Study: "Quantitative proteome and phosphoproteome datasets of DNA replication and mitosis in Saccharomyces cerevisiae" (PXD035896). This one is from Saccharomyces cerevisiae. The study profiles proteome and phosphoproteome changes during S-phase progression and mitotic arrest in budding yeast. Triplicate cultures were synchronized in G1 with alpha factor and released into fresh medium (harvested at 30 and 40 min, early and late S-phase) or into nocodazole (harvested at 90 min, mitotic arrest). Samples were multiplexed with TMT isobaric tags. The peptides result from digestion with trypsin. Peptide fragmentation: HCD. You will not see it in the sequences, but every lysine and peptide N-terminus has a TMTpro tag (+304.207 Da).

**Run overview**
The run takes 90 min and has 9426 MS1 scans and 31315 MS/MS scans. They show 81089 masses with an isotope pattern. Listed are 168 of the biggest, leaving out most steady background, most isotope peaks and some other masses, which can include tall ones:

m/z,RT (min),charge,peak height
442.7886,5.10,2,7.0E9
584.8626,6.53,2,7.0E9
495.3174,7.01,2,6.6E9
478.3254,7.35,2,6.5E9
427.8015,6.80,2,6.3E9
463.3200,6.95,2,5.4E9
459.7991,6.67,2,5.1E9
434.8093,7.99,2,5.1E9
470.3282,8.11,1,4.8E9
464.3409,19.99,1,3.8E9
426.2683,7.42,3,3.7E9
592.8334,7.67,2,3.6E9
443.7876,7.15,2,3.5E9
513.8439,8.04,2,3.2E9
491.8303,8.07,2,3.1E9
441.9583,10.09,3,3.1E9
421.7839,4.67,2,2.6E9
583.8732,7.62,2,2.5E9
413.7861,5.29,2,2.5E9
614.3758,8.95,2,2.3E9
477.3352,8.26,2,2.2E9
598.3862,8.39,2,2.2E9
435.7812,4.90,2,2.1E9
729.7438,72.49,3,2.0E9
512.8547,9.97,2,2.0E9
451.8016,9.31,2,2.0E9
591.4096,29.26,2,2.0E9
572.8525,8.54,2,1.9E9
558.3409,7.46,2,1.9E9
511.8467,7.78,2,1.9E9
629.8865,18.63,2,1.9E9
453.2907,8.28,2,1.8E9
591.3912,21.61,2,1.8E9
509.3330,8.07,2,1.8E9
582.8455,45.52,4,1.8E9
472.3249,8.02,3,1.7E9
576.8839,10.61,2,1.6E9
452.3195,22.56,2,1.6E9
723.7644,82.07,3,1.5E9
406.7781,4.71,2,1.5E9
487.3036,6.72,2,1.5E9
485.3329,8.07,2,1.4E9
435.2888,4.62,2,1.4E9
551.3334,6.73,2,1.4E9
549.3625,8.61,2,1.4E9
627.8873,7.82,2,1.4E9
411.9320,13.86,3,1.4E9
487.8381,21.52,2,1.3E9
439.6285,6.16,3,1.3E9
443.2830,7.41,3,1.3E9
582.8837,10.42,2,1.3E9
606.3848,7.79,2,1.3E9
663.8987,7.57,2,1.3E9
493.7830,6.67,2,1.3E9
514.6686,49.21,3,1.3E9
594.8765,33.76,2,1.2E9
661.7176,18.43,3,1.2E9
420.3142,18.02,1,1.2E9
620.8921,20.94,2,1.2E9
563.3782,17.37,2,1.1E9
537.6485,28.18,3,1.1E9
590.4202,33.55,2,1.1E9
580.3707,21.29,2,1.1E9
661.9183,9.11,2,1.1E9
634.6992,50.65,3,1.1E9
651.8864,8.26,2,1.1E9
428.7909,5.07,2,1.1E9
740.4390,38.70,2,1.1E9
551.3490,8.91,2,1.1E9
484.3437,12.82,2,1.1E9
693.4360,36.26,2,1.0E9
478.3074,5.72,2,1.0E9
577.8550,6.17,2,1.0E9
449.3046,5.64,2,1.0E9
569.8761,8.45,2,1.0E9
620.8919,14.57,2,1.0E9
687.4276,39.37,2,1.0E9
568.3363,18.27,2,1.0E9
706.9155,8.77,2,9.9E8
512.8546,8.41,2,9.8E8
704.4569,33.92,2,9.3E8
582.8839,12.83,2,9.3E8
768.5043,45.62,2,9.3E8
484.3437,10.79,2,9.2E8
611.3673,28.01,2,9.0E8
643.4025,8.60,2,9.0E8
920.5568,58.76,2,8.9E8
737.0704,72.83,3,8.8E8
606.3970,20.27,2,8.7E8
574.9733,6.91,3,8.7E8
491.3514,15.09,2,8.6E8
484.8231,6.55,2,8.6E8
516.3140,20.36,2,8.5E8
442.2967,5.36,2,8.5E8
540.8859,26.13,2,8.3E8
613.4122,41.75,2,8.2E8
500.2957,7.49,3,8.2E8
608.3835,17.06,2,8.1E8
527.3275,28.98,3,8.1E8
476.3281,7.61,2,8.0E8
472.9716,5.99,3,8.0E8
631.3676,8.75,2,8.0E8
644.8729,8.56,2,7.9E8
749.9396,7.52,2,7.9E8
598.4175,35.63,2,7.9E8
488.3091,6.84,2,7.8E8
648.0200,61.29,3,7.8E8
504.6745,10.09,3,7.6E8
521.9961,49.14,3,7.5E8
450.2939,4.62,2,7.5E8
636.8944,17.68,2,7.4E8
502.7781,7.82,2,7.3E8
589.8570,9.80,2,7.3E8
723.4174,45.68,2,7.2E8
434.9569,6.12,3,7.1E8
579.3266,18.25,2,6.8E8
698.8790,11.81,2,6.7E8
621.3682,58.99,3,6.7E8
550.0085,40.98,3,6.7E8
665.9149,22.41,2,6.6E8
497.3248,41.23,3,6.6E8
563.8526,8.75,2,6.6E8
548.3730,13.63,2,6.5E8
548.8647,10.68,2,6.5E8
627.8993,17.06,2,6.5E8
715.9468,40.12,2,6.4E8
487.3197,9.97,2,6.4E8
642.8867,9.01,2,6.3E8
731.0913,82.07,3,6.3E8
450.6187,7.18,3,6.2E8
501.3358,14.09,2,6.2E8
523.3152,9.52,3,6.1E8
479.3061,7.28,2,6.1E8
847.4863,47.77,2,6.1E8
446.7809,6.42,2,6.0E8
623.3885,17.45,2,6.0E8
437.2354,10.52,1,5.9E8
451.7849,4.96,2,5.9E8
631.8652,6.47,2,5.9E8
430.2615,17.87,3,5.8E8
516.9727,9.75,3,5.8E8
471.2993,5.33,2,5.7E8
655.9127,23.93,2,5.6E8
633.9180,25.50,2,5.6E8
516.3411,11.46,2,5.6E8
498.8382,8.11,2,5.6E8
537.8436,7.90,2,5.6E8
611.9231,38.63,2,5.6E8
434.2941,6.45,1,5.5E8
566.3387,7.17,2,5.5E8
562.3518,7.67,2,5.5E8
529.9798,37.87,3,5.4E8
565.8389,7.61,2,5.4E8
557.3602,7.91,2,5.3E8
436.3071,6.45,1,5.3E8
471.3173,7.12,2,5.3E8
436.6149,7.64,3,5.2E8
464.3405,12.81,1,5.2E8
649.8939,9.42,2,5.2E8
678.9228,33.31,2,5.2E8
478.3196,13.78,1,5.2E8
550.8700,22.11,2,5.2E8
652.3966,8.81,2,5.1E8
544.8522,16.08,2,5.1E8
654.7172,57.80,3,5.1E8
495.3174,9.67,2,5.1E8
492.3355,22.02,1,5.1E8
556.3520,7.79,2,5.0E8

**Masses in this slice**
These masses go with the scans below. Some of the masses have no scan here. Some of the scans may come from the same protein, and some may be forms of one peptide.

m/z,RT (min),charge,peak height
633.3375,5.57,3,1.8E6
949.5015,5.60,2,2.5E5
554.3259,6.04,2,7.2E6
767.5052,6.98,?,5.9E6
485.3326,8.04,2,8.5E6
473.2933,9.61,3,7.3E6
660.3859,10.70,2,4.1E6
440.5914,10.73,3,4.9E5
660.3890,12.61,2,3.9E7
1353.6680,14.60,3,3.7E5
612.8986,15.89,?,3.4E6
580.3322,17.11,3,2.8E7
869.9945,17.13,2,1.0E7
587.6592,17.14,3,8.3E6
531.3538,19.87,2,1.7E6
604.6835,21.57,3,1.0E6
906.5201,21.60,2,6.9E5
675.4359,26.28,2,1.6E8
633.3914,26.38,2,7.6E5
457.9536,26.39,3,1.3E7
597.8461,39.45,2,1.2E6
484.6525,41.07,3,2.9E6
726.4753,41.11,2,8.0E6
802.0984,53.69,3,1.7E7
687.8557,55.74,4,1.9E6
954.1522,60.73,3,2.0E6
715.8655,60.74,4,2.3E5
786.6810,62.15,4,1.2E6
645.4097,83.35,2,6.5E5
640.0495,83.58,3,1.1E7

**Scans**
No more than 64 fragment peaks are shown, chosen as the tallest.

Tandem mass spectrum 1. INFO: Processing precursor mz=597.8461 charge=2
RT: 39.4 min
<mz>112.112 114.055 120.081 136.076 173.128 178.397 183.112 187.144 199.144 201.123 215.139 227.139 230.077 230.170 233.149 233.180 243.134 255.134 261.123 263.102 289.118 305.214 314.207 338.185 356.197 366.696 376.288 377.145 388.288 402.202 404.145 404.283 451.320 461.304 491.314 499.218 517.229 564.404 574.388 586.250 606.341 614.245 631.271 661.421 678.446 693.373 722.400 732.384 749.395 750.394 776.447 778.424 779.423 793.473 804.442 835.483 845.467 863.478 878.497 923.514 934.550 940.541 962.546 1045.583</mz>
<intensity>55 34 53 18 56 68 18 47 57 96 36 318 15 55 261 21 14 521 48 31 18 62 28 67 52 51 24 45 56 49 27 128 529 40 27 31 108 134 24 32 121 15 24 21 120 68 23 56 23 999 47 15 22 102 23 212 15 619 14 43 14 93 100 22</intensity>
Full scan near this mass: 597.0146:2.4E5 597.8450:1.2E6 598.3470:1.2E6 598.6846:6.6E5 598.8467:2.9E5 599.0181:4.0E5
Peak annotations: internal VT-28 at 173.128; internal VT-18 at 183.112; internal VT at 201.123; y2-18 at 215.139; y2 at 233.149; whole tag at 305.214; y3-18 at 314.207; a1 at 376.288; b1 at 404.283; b2 at 491.314; b3 at 606.341; b4 at 693.373; a5 at 722.400; b5-18 at 732.384; b5 at 750.394; a6 at 835.483; b6-18 at 845.467; b6 at 863.478; a7 at 934.550; b7 at 962.546; b8-18 at 1045.583
Suggested sequence: VSDSGIVTL
Estimated confidence: high
From: Non-selective voltage-gated ion channel 1 (POR1, P04840)

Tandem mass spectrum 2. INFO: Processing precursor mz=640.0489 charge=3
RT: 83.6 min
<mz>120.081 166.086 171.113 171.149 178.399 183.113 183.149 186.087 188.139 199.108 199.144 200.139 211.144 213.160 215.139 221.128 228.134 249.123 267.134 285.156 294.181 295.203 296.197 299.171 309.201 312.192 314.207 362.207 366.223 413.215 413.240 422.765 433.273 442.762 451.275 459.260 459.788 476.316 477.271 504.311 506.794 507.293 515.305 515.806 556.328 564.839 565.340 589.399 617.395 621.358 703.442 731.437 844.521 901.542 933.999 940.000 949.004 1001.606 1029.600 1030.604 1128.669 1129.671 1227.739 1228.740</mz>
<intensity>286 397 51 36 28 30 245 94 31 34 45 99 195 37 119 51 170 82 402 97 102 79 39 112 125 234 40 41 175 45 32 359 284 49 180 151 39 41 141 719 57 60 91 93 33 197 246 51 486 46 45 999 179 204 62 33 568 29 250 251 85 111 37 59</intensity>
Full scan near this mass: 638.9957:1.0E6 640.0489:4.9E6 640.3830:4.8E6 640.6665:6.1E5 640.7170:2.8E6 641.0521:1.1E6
Peak annotations: immonium F at 120.081; y1 at 166.086; internal LG at 171.113; internal VV-28 at 171.149; internal PL-28 at 183.149; internal GQ at 186.087; internal TP at 199.108; internal VV at 199.144; internal IN-28 at 200.139; internal PL at 211.144; internal VL at 213.160; internal LT at 215.139; internal IN at 228.134; y2-18 at 249.123; y2 at 267.134; internal NLG at 285.156; internal LTP-18 at 294.181; internal VLT-18 at 296.197; internal AIN at 299.171; internal LTP at 312.192; internal VLT at 314.207; y3-18 at 362.207; internal NLGQ at 413.215; internal TPLT at 413.240; b1 at 433.273; y4-18 at 459.260; a2 at 476.316; y4 at 477.271; b2 at 504.311; a3 at 589.399; b3 at 617.395; a4 at 703.442; b4 at 731.437; b5 at 844.521; b6 at 901.542; a7 at 1001.606; b7 at 1029.600; b7 13C at 1030.604; b8 at 1128.669; b8 13C at 1129.671; b9 at 1227.739
Suggested sequence: QAINLGQVVLTPLTF
Estimated confidence: high
From: Large ribosomal subunit protein eL14A (RPL14A, P36105) (or a close relative)

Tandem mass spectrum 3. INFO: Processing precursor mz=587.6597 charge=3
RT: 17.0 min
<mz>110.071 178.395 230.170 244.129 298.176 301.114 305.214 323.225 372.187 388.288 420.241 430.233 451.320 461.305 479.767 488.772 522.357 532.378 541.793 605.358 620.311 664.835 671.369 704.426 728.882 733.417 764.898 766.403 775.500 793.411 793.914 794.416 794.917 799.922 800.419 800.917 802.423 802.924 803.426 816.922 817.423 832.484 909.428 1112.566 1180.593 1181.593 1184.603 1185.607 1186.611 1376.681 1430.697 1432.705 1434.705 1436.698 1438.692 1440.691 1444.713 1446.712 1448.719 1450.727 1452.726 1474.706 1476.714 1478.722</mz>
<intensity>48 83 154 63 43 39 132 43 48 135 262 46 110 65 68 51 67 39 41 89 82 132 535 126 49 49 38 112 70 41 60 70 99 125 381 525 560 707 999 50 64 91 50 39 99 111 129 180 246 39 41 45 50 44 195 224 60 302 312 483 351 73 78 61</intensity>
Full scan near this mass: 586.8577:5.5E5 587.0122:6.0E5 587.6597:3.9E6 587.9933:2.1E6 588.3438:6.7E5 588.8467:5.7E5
Peak annotations: no assignments
Suggested sequence: unknown

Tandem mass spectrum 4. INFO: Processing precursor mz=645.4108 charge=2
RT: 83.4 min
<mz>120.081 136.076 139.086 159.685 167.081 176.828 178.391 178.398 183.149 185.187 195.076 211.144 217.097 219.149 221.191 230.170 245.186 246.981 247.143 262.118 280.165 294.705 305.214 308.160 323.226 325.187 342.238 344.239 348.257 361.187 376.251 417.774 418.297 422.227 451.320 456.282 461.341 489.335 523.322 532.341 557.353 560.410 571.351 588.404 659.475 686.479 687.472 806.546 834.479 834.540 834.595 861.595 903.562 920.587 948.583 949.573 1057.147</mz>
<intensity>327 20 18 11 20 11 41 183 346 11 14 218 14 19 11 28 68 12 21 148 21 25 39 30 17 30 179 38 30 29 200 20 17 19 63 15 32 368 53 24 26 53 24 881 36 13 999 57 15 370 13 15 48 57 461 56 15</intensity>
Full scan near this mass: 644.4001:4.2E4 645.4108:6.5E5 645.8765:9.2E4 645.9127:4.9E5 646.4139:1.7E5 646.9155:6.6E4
Peak annotations: immonium F at 120.081; internal PL-28 at 183.149; internal PL at 211.144; internal VF-28 at 219.149; y2 at 245.186; internal VF at 247.143; internal FN at 262.118; whole tag at 305.214; internal NPL at 325.187; y3 at 342.238; a1 at 348.257; internal VFN at 361.187; b1 at 376.251; y4 at 456.282; a2 at 461.341; b2 at 489.335; a3 at 560.410; b3 at 588.404; a4 at 659.475; b4 at 687.472; a5 at 806.546; b5 at 834.540; a6 at 920.587; b6 at 948.583
Suggested sequence: ALVVFNPLL
Estimated confidence: high
From: Small ribosomal subunit protein uS9m (MRPS9, P38120)

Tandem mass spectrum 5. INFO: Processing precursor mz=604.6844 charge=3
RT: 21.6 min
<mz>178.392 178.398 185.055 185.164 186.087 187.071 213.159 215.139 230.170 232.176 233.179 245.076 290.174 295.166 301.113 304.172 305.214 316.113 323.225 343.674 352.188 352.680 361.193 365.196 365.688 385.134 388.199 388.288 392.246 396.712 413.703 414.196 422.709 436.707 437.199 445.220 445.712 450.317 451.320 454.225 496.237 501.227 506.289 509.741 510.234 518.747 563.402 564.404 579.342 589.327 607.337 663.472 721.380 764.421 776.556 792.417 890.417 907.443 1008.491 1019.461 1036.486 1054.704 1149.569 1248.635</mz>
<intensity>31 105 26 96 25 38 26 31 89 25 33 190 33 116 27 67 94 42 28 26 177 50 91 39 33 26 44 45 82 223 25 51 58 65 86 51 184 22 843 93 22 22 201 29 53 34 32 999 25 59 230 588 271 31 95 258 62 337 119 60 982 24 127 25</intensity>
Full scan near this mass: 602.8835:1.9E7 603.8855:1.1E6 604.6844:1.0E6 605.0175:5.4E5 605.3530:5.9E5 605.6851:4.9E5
Peak annotations: internal IV-28 at 185.164; internal NA at 186.087; internal AD at 187.071; internal IV at 213.159; internal DE at 245.076; internal NAD at 301.113; whole tag at 305.214; internal ADE at 316.113; b1 at 392.246; y1 at 451.320; b2 at 506.289; y2 at 564.404; a3 at 579.342; b3-18 at 589.327; b3 at 607.337; y3 at 663.472; b4 at 721.380; a5 at 764.421; y4 at 776.556; b5 at 792.417; b6-17 at 890.417; b6 at 907.443; a7 at 1008.491; b7-17 at 1019.461; b7 at 1036.486; b8 at 1149.569; b9 at 1248.635
Suggested sequence: SNTNADEIVIK
Estimated confidence: high
From: Protein NBA1 (NBA1, Q08229)

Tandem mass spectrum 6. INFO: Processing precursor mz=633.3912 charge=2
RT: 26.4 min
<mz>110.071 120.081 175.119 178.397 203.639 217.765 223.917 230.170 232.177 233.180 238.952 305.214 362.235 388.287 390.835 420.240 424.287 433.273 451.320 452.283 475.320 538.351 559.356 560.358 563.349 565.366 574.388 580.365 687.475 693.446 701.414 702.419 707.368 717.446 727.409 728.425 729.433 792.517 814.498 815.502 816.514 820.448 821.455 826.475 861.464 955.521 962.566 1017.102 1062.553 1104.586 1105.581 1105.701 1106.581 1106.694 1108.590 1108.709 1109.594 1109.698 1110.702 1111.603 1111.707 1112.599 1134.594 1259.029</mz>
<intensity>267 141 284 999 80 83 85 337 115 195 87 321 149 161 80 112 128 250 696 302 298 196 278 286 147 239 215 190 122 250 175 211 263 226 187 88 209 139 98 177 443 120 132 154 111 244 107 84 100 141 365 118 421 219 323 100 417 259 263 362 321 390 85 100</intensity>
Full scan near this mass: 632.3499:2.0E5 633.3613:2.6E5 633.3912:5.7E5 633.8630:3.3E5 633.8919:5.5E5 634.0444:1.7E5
Peak annotations: no assignments
Suggested sequence: no peptide assigned

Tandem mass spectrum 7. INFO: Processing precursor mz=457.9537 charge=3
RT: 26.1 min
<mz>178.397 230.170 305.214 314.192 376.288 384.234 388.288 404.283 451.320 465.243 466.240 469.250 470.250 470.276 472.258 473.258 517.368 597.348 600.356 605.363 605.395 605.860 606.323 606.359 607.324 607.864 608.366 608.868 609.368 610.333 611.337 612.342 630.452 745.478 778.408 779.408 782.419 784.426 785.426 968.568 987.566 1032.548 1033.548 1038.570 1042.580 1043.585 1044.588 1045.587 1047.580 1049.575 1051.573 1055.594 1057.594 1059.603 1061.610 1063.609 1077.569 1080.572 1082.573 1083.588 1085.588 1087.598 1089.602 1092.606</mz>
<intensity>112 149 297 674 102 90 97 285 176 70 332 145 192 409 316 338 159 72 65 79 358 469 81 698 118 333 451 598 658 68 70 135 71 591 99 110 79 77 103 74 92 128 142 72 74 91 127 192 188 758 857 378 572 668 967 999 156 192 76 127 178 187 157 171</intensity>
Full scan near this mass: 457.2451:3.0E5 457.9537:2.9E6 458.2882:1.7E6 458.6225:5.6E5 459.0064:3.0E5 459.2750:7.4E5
Peak annotations: whole tag at 305.214; a1 at 376.288; b1 at 404.283; y1 at 451.320; b2 at 517.368; y3 at 605.395; b3 at 630.452; y6 at 968.568
Suggested sequence: VLIDGPK, carrying a sodium ion in place of a proton (+21.982 Da) at an undetermined site
Estimated confidence: low
From: Large ribosomal subunit protein eL14A (RPL14A, P36105) (or a close relative), if the peptide is right

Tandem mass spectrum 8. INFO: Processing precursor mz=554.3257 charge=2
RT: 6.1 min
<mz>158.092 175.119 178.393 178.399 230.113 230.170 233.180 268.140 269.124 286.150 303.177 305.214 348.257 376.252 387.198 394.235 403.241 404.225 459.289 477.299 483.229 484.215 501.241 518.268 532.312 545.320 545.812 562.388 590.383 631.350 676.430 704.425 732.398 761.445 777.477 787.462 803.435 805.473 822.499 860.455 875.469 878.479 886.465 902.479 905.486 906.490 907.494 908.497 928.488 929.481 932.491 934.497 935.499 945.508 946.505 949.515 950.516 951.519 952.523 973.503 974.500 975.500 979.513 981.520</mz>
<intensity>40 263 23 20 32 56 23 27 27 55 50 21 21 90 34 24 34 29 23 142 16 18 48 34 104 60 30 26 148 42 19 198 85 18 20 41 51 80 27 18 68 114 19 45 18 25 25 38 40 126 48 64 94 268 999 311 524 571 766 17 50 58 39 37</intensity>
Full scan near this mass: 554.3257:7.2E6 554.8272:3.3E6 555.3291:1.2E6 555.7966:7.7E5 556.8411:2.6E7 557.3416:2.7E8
Peak annotations: y1-17 at 158.092; y1 at 175.119; y2-17 at 286.150; y2 at 303.177; whole tag at 305.214; a1 at 348.257; b1 at 376.252; y3-17 at 387.198; y3 at 404.225; b2-18 at 459.289; b2 at 477.299; y4-17 at 501.241; y4 at 518.268; precursor-18^2 at 545.320; precursor-17^2 at 545.812; a3 at 562.388; b3 at 590.383; y5 at 631.350; a4 at 676.430; b4 at 704.425; y6 at 732.398; a5 at 777.477; b5-18 at 787.462; b5 at 805.473
Suggested sequence: ATLNTQR
Estimated confidence: high
From: Protein NBA1 (NBA1, Q08229)

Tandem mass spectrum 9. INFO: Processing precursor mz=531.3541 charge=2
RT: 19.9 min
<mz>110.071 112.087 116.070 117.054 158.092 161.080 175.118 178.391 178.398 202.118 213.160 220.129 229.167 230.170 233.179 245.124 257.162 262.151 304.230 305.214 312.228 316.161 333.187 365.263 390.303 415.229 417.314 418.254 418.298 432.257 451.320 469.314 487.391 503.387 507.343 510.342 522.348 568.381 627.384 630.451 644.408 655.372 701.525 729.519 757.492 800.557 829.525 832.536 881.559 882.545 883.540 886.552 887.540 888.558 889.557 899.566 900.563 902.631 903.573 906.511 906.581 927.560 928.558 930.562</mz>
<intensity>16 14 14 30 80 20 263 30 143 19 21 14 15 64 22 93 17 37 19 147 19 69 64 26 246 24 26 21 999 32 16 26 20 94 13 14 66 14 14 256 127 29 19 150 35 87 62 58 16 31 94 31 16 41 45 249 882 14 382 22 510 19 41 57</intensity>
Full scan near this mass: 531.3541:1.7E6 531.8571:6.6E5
Peak annotations: immonium R-17 at 112.087; y1-17 at 158.092; y1 at 175.118; internal IV at 213.160; y2-17 at 245.124; y5-18^2 at 257.162; y2 at 262.151; whole tag at 305.214; internal IVV at 312.228; y3-17 at 316.161; y3 at 333.187; a1 at 390.303; y4-17 at 415.229; b1 at 418.298; y4 at 432.257; a2 at 503.387; precursor-18^2 at 522.348; y6-17 at 627.384; b3 at 630.451; y6 at 644.408; a4 at 701.525; b4 at 729.519; b5 at 800.557
Suggested sequence: IIVVASR
Estimated confidence: fairly high
From: Uncharacterized protein YNL134C (YNL134C, P53912) (or a close relative)

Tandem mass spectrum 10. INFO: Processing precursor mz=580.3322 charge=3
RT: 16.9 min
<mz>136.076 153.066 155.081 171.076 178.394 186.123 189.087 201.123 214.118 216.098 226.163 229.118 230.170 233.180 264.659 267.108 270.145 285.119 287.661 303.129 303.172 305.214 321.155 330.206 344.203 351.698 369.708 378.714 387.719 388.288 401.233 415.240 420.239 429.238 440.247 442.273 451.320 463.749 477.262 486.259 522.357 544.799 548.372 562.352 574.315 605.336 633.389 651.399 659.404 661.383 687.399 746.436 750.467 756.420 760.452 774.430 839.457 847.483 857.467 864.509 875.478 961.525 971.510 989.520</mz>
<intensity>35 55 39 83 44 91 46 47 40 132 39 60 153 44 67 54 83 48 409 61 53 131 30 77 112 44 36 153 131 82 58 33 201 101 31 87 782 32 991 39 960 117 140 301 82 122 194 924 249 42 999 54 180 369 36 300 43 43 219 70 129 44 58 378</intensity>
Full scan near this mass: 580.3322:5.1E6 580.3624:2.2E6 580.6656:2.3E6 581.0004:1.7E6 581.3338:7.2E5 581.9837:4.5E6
Peak annotations: internal GP at 155.081; internal ST-18 at 171.076; internal NV-28 at 186.123; internal ST at 189.087; internal LS at 201.123; internal NV at 214.118; internal TN at 216.098; y1^2 at 226.163; internal VE at 229.118; internal STN-18 at 285.119; internal STN at 303.129; whole tag at 305.214; b1 at 420.239; y1 at 451.320; b2 at 477.262; y2 at 522.357; b3 at 574.315; y3-18 at 633.389; y3 at 651.399; a4 at 659.404; b4 at 687.399; a5 at 746.436; y4 at 750.467; b5-18 at 756.420; b5 at 774.430; y5-17 at 847.483; b6-18 at 857.467; y5 at 864.509; b6 at 875.478; a7 at 961.525; b7-18 at 971.510; b7 at 989.520
Suggested sequence: DGPLSTNVEAK
Estimated confidence: high
From: Non-selective voltage-gated ion channel 1 (POR1, P04840)

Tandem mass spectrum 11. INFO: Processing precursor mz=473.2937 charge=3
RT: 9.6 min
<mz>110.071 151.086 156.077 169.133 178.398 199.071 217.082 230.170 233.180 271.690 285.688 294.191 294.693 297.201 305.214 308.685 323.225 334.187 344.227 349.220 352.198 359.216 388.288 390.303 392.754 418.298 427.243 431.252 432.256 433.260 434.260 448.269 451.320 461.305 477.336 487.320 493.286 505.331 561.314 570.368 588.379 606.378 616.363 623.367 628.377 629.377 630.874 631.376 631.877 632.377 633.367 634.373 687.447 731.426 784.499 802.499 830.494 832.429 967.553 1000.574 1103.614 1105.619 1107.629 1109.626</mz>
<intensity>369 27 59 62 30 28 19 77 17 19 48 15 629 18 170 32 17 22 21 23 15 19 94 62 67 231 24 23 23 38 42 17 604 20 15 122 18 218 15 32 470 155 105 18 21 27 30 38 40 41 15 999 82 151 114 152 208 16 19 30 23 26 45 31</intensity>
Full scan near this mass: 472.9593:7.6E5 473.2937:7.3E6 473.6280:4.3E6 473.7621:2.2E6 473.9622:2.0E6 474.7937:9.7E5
Peak annotations: immonium H at 110.071; internal SE-18 at 199.071; internal SE at 217.082; y2^2 at 294.693; whole tag at 305.214; internal PVH at 334.187; y3^2 at 344.227; a1 at 390.303; y4^2 at 392.754; b1 at 418.298; y5-18^2 at 448.269; y1 at 451.320; a2 at 477.336; b2-18 at 487.320; b2 at 505.331; y2-18 at 570.368; y2 at 588.379; a3 at 606.378; b3-18 at 616.363; b3 at 634.373; y3 at 687.447; b4 at 731.426; y4 at 784.499; a5 at 802.499; b5 at 830.494; b6 at 967.553; y6 at 1000.574
Suggested sequence: LSEPVHK
Estimated confidence: high
From: Non-selective voltage-gated ion channel 1 (POR1, P04840)

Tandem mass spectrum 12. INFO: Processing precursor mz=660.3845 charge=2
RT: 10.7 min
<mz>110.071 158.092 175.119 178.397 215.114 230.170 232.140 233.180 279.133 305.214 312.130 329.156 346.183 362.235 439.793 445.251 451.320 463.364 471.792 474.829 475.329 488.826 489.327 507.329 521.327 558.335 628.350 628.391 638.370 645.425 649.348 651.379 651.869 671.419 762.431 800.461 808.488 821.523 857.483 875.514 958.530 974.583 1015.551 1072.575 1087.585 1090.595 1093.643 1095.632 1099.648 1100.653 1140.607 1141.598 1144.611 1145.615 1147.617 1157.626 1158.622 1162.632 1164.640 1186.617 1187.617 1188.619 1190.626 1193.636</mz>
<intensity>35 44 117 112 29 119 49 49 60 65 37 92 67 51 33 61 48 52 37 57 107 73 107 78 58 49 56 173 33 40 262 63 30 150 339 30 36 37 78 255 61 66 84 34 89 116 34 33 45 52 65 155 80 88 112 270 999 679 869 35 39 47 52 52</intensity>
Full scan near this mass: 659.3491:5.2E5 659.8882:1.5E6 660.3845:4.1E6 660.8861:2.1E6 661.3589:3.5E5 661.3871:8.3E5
Peak annotations: y1-17 at 158.092; y1 at 175.119; y2-17 at 215.114; y2 at 232.140; whole tag at 305.214; y3-17 at 329.156; y3 at 346.183; b1 at 362.235; y4 at 445.251; y5 at 558.335; b4 at 649.348; precursor-18^2 at 651.379; precursor-17^2 at 651.869; y6 at 671.419; b5 at 762.431; y7 at 800.461; y8 at 857.483; b6 at 875.514; y9 at 958.530; b7 at 974.583
Suggested sequence: GTGEILVNGR
Estimated confidence: high
From: Small ribosomal subunit protein uS9m (MRPS9, P38120)

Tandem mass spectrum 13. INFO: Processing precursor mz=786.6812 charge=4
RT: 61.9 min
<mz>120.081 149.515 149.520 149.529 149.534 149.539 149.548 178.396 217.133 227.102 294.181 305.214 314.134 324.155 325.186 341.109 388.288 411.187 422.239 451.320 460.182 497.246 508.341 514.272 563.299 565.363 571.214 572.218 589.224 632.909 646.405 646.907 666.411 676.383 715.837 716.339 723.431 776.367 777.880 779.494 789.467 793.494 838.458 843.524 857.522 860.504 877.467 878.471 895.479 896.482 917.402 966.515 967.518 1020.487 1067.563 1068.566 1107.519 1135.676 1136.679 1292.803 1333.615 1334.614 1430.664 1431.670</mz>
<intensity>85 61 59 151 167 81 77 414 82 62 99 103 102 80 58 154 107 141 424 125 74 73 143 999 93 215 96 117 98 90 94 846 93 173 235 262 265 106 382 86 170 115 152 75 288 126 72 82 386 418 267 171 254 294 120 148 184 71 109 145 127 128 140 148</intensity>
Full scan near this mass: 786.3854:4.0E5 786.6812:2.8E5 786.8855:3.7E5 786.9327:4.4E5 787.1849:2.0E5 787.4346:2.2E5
Peak annotations: immonium F at 120.081; internal PPV at 294.181; whole tag at 305.214; internal PES at 314.134; internal PPE at 324.155; internal PVQ at 325.186; internal PPES at 411.187; internal PPVQ at 422.239; y4-17 at 497.246; y4 at 514.272; b2 at 563.299; b6^2 at 646.907; b3 at 676.383; y12^2 at 715.837; y12^2 13C at 716.339; y6 at 776.367; b4 at 789.467; b9^2 at 793.494; b10^2 at 857.522; b5 at 860.504; y8 at 1020.487; y9 at 1107.519; b6 at 1292.803; y11 at 1333.615; y11 13C at 1334.614; y12 at 1430.664; y12 13C at 1431.670
Suggested sequence: EELLAKPPVQPPESPFFDPQNR
Estimated confidence: high
From: Axial budding pattern protein 2 (AXL2, P38928)

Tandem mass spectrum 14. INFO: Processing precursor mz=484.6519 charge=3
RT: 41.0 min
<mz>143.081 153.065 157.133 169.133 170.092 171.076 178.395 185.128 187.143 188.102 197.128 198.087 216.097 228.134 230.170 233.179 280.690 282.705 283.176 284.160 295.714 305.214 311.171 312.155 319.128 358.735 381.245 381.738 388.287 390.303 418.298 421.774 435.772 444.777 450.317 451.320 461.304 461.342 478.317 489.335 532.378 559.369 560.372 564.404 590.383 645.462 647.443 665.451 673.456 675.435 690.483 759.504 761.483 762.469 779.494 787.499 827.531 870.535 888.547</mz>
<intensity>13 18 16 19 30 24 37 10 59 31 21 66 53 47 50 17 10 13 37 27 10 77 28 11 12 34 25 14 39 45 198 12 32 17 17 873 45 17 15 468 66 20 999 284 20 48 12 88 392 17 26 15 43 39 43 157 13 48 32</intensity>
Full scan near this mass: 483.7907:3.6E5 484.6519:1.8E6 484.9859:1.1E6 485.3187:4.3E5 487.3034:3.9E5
Peak annotations: internal AA at 143.081; internal AL-28 at 157.133; internal AL at 185.128; internal NT-28 at 188.102; internal NT-18 at 198.087; internal NT at 216.097; internal LN at 228.134; y2^2 at 282.705; whole tag at 305.214; y4-18^2 at 381.245; y4-17^2 at 381.738; a1 at 390.303; b1 at 418.298; y1 at 451.320; a2 at 461.342; b2 at 489.335; a3 at 532.378; b3 at 560.372; y2 at 564.404; a4 at 645.462; y3-18 at 647.443; y3 at 665.451; b4 at 673.456; a5 at 759.504; y4-18 at 761.483; y4-17 at 762.469; y4 at 779.494; b5 at 787.499; b6-18 at 870.535; b6 at 888.547
Suggested sequence: LAALNTLK
Estimated confidence: high
From: Axial budding pattern protein 2 (AXL2, P38928)

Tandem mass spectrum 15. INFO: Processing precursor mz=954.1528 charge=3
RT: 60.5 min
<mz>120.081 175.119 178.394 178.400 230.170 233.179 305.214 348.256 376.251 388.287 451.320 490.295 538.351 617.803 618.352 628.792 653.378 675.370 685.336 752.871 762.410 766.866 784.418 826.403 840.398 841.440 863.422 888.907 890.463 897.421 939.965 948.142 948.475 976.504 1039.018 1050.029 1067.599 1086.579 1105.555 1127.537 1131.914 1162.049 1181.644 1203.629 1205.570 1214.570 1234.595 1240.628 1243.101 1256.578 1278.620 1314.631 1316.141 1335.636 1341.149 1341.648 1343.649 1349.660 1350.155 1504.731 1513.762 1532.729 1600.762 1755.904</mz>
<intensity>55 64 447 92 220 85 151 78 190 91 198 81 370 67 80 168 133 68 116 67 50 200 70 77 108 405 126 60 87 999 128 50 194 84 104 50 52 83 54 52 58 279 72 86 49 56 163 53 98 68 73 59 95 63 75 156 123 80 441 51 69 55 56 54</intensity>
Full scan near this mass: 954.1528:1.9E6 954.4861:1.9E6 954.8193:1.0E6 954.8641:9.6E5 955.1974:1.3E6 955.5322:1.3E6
Peak annotations: immonium F at 120.081; whole tag at 305.214; a1 at 348.256; b1 at 376.251; y1 at 451.320; b2 at 490.295; y2 at 538.351; b3 at 618.352; y3 at 653.378; b4 at 675.370; b5 at 762.410; y4 at 784.418; y5 at 841.440; b6 at 890.463; precursor-18^3 at 948.142; precursor-17^3 at 948.475; y15^2 at 1050.029; y7 at 1067.599; b8 at 1105.555; y8 at 1181.644; y19-17^2 at 1234.595; y19^2 at 1243.101; b9 at 1256.578; a11 at 1504.731; b11 at 1532.729; y12 at 1755.904
Suggested sequence: ANQGSQSQELYFNIIGMDSK plus a sodium ion in place of a proton (+21.982 Da), site not determined
Estimated confidence: fairly high
From: Axial budding pattern protein 2 (AXL2, P38928)

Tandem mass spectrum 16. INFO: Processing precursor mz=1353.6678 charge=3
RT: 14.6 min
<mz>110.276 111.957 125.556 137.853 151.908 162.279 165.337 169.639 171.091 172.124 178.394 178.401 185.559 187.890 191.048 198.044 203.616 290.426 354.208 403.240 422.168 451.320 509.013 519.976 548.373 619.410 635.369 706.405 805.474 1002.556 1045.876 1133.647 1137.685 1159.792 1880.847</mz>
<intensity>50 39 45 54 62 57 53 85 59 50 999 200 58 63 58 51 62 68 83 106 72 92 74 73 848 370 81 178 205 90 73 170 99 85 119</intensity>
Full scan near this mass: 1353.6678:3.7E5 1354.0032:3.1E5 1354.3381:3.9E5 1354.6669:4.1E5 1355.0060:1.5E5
Peak annotations: no assignments
Suggested sequence: no confident match

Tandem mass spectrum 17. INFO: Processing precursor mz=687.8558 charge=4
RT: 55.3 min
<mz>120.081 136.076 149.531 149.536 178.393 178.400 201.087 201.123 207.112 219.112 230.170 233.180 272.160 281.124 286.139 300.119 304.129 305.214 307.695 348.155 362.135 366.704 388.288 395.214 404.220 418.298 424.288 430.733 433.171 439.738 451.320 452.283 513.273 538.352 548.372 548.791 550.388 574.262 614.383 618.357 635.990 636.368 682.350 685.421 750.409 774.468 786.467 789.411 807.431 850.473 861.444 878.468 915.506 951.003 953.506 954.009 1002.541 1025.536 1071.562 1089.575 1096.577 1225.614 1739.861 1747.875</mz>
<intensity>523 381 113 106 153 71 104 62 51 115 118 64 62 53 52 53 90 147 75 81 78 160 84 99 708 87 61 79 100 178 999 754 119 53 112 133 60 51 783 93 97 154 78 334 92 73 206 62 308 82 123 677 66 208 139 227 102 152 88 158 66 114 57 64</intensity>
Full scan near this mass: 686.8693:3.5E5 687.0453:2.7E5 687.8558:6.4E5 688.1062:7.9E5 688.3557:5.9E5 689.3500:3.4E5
Peak annotations: immonium F at 120.081; immonium Y at 136.076; internal AE at 201.087; internal IS at 201.123; internal AF at 219.112; internal SAI at 272.160; whole tag at 305.214; y2^2 at 307.695; internal FAE at 348.155; a1 at 424.288; y1 at 451.320; b1 at 452.283; internal PSNGAF at 574.262; y2 at 614.383; b3-18 at 618.357; b3 at 636.368; y3 at 685.421; b4 at 750.409; y4 at 786.467; b5 at 807.431; a6 at 850.473; b6-17 at 861.444; b6 at 878.468; y5 at 915.506; y6 at 1002.541; b7 at 1025.536; y7-18 at 1071.562; y7 at 1089.575; b8 at 1096.577; b9 at 1225.614
Suggested sequence: FPSNGAFAEYSAISSETAYK
Estimated confidence: high
From: Uncharacterized protein YNL134C (YNL134C, P53912)

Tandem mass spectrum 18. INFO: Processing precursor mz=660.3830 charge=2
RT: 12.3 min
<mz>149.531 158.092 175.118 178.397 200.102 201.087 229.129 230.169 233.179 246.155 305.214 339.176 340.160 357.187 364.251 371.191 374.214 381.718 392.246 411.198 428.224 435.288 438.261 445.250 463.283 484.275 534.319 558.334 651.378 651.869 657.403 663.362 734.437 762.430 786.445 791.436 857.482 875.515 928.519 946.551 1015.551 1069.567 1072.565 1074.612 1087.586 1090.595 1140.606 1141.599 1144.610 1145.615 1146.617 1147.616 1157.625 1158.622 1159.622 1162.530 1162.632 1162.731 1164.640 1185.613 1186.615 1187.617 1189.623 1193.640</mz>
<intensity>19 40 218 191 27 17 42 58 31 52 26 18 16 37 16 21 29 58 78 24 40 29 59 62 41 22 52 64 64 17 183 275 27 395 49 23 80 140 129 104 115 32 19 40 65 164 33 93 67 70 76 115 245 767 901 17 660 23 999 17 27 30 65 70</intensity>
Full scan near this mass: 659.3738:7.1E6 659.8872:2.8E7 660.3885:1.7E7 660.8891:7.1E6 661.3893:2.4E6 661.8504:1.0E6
The same precursor as scan 12, but 2 min later. The peaks in common include scan 12's b5, b6, y1, y4, y5 and y8.
Peak annotations: y1-17 at 158.092; y1 at 175.118; whole tag at 305.214; y4-17 at 428.224; a2 at 435.288; y4 at 445.250; b2 at 463.283; y5 at 558.334; precursor-18^2 at 651.378; precursor-17^2 at 651.869; a5 at 734.437; b5 at 762.430; y8 at 857.482; b6 at 875.515
Suggested sequence: GTGEILVNGR
Estimated confidence: fairly high
From: Small ribosomal subunit protein uS9m (MRPS9, P38120)

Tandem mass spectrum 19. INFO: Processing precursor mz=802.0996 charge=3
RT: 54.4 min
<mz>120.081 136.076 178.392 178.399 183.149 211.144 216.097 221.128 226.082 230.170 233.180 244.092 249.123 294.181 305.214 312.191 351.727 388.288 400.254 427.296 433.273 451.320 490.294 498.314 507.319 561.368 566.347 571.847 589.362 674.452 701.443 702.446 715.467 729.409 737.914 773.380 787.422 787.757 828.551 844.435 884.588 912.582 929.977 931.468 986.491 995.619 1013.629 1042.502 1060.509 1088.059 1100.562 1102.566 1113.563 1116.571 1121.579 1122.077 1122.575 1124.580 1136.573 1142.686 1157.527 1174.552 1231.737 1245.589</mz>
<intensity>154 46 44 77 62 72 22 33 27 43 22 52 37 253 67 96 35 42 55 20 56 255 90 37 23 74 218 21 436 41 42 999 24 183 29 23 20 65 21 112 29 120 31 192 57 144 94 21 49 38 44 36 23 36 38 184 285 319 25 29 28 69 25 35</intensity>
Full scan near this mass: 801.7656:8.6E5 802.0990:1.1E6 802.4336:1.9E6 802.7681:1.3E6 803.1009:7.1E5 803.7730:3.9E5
Peak annotations: no assignments
Suggested sequence: unidentified

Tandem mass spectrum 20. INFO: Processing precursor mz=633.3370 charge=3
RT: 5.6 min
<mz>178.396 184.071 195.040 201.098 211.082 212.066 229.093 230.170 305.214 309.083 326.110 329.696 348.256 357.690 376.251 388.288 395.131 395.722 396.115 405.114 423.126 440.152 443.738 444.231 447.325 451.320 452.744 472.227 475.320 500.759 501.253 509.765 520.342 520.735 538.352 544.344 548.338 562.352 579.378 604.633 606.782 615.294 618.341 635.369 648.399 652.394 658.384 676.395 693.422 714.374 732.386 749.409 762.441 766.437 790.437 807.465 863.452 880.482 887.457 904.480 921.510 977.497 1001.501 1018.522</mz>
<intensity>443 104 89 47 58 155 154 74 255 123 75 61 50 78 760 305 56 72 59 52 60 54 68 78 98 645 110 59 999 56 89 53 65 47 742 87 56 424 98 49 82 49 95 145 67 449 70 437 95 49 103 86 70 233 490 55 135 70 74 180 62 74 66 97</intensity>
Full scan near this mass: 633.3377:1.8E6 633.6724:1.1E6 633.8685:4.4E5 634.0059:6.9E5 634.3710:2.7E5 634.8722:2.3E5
Peak annotations: internal NN-28 at 201.098; internal NN at 229.093; whole tag at 305.214; a1 at 348.256; b1 at 376.251; a2 at 447.325; y1 at 451.320; b2 at 475.320; y2-18 at 520.342; y2 at 538.352; b3-18 at 544.344; b3 at 562.352; y3-17 at 635.369; a4 at 648.399; y3 at 652.394; b4-18 at 658.384; b4 at 676.395; y4-17 at 749.409; a5 at 762.441; y4 at 766.437; b5 at 790.437; y5-17 at 863.452; y5 at 880.482; b6-17 at 887.457; b6 at 904.480; y6-17 at 977.497; b7-17 at 1001.501; b7 at 1018.522
Suggested sequence: AVSNNNNNNNSK
Estimated confidence: high
From: Uncharacterized protein YLR361C-A (YLR361C-A, Q3E795)

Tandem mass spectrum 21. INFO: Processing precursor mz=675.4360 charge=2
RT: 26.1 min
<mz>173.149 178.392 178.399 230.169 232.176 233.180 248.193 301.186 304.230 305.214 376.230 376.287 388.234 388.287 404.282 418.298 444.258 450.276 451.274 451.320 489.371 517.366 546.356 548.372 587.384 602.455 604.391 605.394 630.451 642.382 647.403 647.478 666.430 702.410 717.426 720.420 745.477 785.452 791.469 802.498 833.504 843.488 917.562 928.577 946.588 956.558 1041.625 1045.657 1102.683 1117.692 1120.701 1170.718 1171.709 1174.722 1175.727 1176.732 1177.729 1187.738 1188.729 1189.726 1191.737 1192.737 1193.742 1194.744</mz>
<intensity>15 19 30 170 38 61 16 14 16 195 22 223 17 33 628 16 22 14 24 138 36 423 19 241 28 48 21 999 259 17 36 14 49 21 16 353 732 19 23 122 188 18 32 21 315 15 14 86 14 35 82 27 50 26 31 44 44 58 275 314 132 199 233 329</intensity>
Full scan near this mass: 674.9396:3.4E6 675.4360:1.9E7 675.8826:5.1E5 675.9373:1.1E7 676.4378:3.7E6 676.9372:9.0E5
Peak annotations: whole tag at 305.214; a1 at 376.287; b1 at 404.282; y1 at 451.320; a2 at 489.371; b2 at 517.366; y2 at 548.372; y3-18 at 587.384; a3 at 602.455; y3 at 605.394; b3 at 630.451; precursor-18^2 at 666.430; y4-18 at 702.410; y4 at 720.420; b4 at 745.477; b5 at 802.498; y5 at 833.504; y6-18 at 928.577; y6 at 946.588
Suggested sequence: VLIDGPK
Estimated confidence: high
From: Large ribosomal subunit protein eL14A (RPL14A, P36105) (or a close relative)

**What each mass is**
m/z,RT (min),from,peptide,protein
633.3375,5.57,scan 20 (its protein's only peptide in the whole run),AVSNNNNNNNSK,YLR361C-A (rests on one peptide)
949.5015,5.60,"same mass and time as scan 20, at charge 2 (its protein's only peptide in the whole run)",AVSNNNNNNNSK,YLR361C-A (rests on one peptide)
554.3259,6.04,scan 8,ATLNTQR,NBA1
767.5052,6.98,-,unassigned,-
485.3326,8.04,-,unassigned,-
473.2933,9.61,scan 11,LSEPVHK,POR1
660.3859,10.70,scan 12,GTGEILVNGR,MRPS9
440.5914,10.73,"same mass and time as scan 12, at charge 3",GTGEILVNGR,MRPS9
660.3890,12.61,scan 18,GTGEILVNGR,MRPS9
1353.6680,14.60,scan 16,unassigned,-
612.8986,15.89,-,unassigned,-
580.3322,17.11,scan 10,DGPLSTNVEAK,POR1
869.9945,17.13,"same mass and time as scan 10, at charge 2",DGPLSTNVEAK,POR1
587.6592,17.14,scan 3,unassigned,-
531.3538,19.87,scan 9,IIVVASR,YNL134C (or a close relative)
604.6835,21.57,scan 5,SNTNADEIVIK,NBA1
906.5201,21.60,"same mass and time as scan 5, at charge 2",SNTNADEIVIK,NBA1
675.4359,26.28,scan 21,VLIDGPK,RPL14A (or a close relative)
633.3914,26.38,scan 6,unassigned,-
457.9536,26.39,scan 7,VLIDGPK with a sodium ion in place of a proton (+21.982 Da) (unlocalised) (only a guess),"RPL14A (or a close relative), if the peptide is right"
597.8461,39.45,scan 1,VSDSGIVTL,POR1
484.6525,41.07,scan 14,LAALNTLK,AXL2
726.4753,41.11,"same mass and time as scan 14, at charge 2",LAALNTLK,AXL2
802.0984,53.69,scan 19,unassigned,-
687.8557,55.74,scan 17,FPSNGAFAEYSAISSETAYK,YNL134C
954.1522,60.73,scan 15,ANQGSQSQELYFNIIGMDSK + a sodium ion in place of a proton (+21.982 Da) (site open),AXL2
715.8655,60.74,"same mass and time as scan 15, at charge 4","ANQGSQSQELYFNIIGMDSK and a sodium ion in place of a proton (+21.982 Da), position not fixed by the fragments",AXL2
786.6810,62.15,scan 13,EELLAKPPVQPPESPFFDPQNR,AXL2
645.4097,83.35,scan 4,ALVVFNPLL,MRPS9
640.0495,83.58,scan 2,QAINLGQVVLTPLTF,RPL14A (or a close relative)

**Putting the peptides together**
- Scans 1, 10 and 11: 3 peptides of Non-selective voltage-gated ion channel 1 (POR1, P04840). These scans cover residues 51-61, 237-245 and 268-274 of its 283 residues.
- Scans 2 and 21: 2 peptides of Large ribosomal subunit protein eL14A (RPL14A, P36105). These scans cover residues 44-50 and 56-70 of its 138 residues. Each could also come from a close relative. Scan 7 may belong here too.
- Scans 4, 12 and 18: 2 peptides of Small ribosomal subunit protein uS9m (MRPS9, P38120). These scans cover residues 172-181 and 234-242 of its 278 residues.
- Scans 5 and 8: 2 peptides of Protein NBA1 (NBA1, Q08229). These scans cover residues 13-19 and 154-164 of its 501 residues.
- Scans 9 and 17: 2 peptides of Uncharacterized protein YNL134C (YNL134C, P53912). These scans cover residues 100-119 and 204-210 of its 376 residues. 1 of the peptides could also come from a close relative.
- Scans 13, 14 and 15: 3 peptides of Axial budding pattern protein 2 (AXL2, P38928). These scans cover residues 423-442, 585-592 and 629-650 of its 823 residues.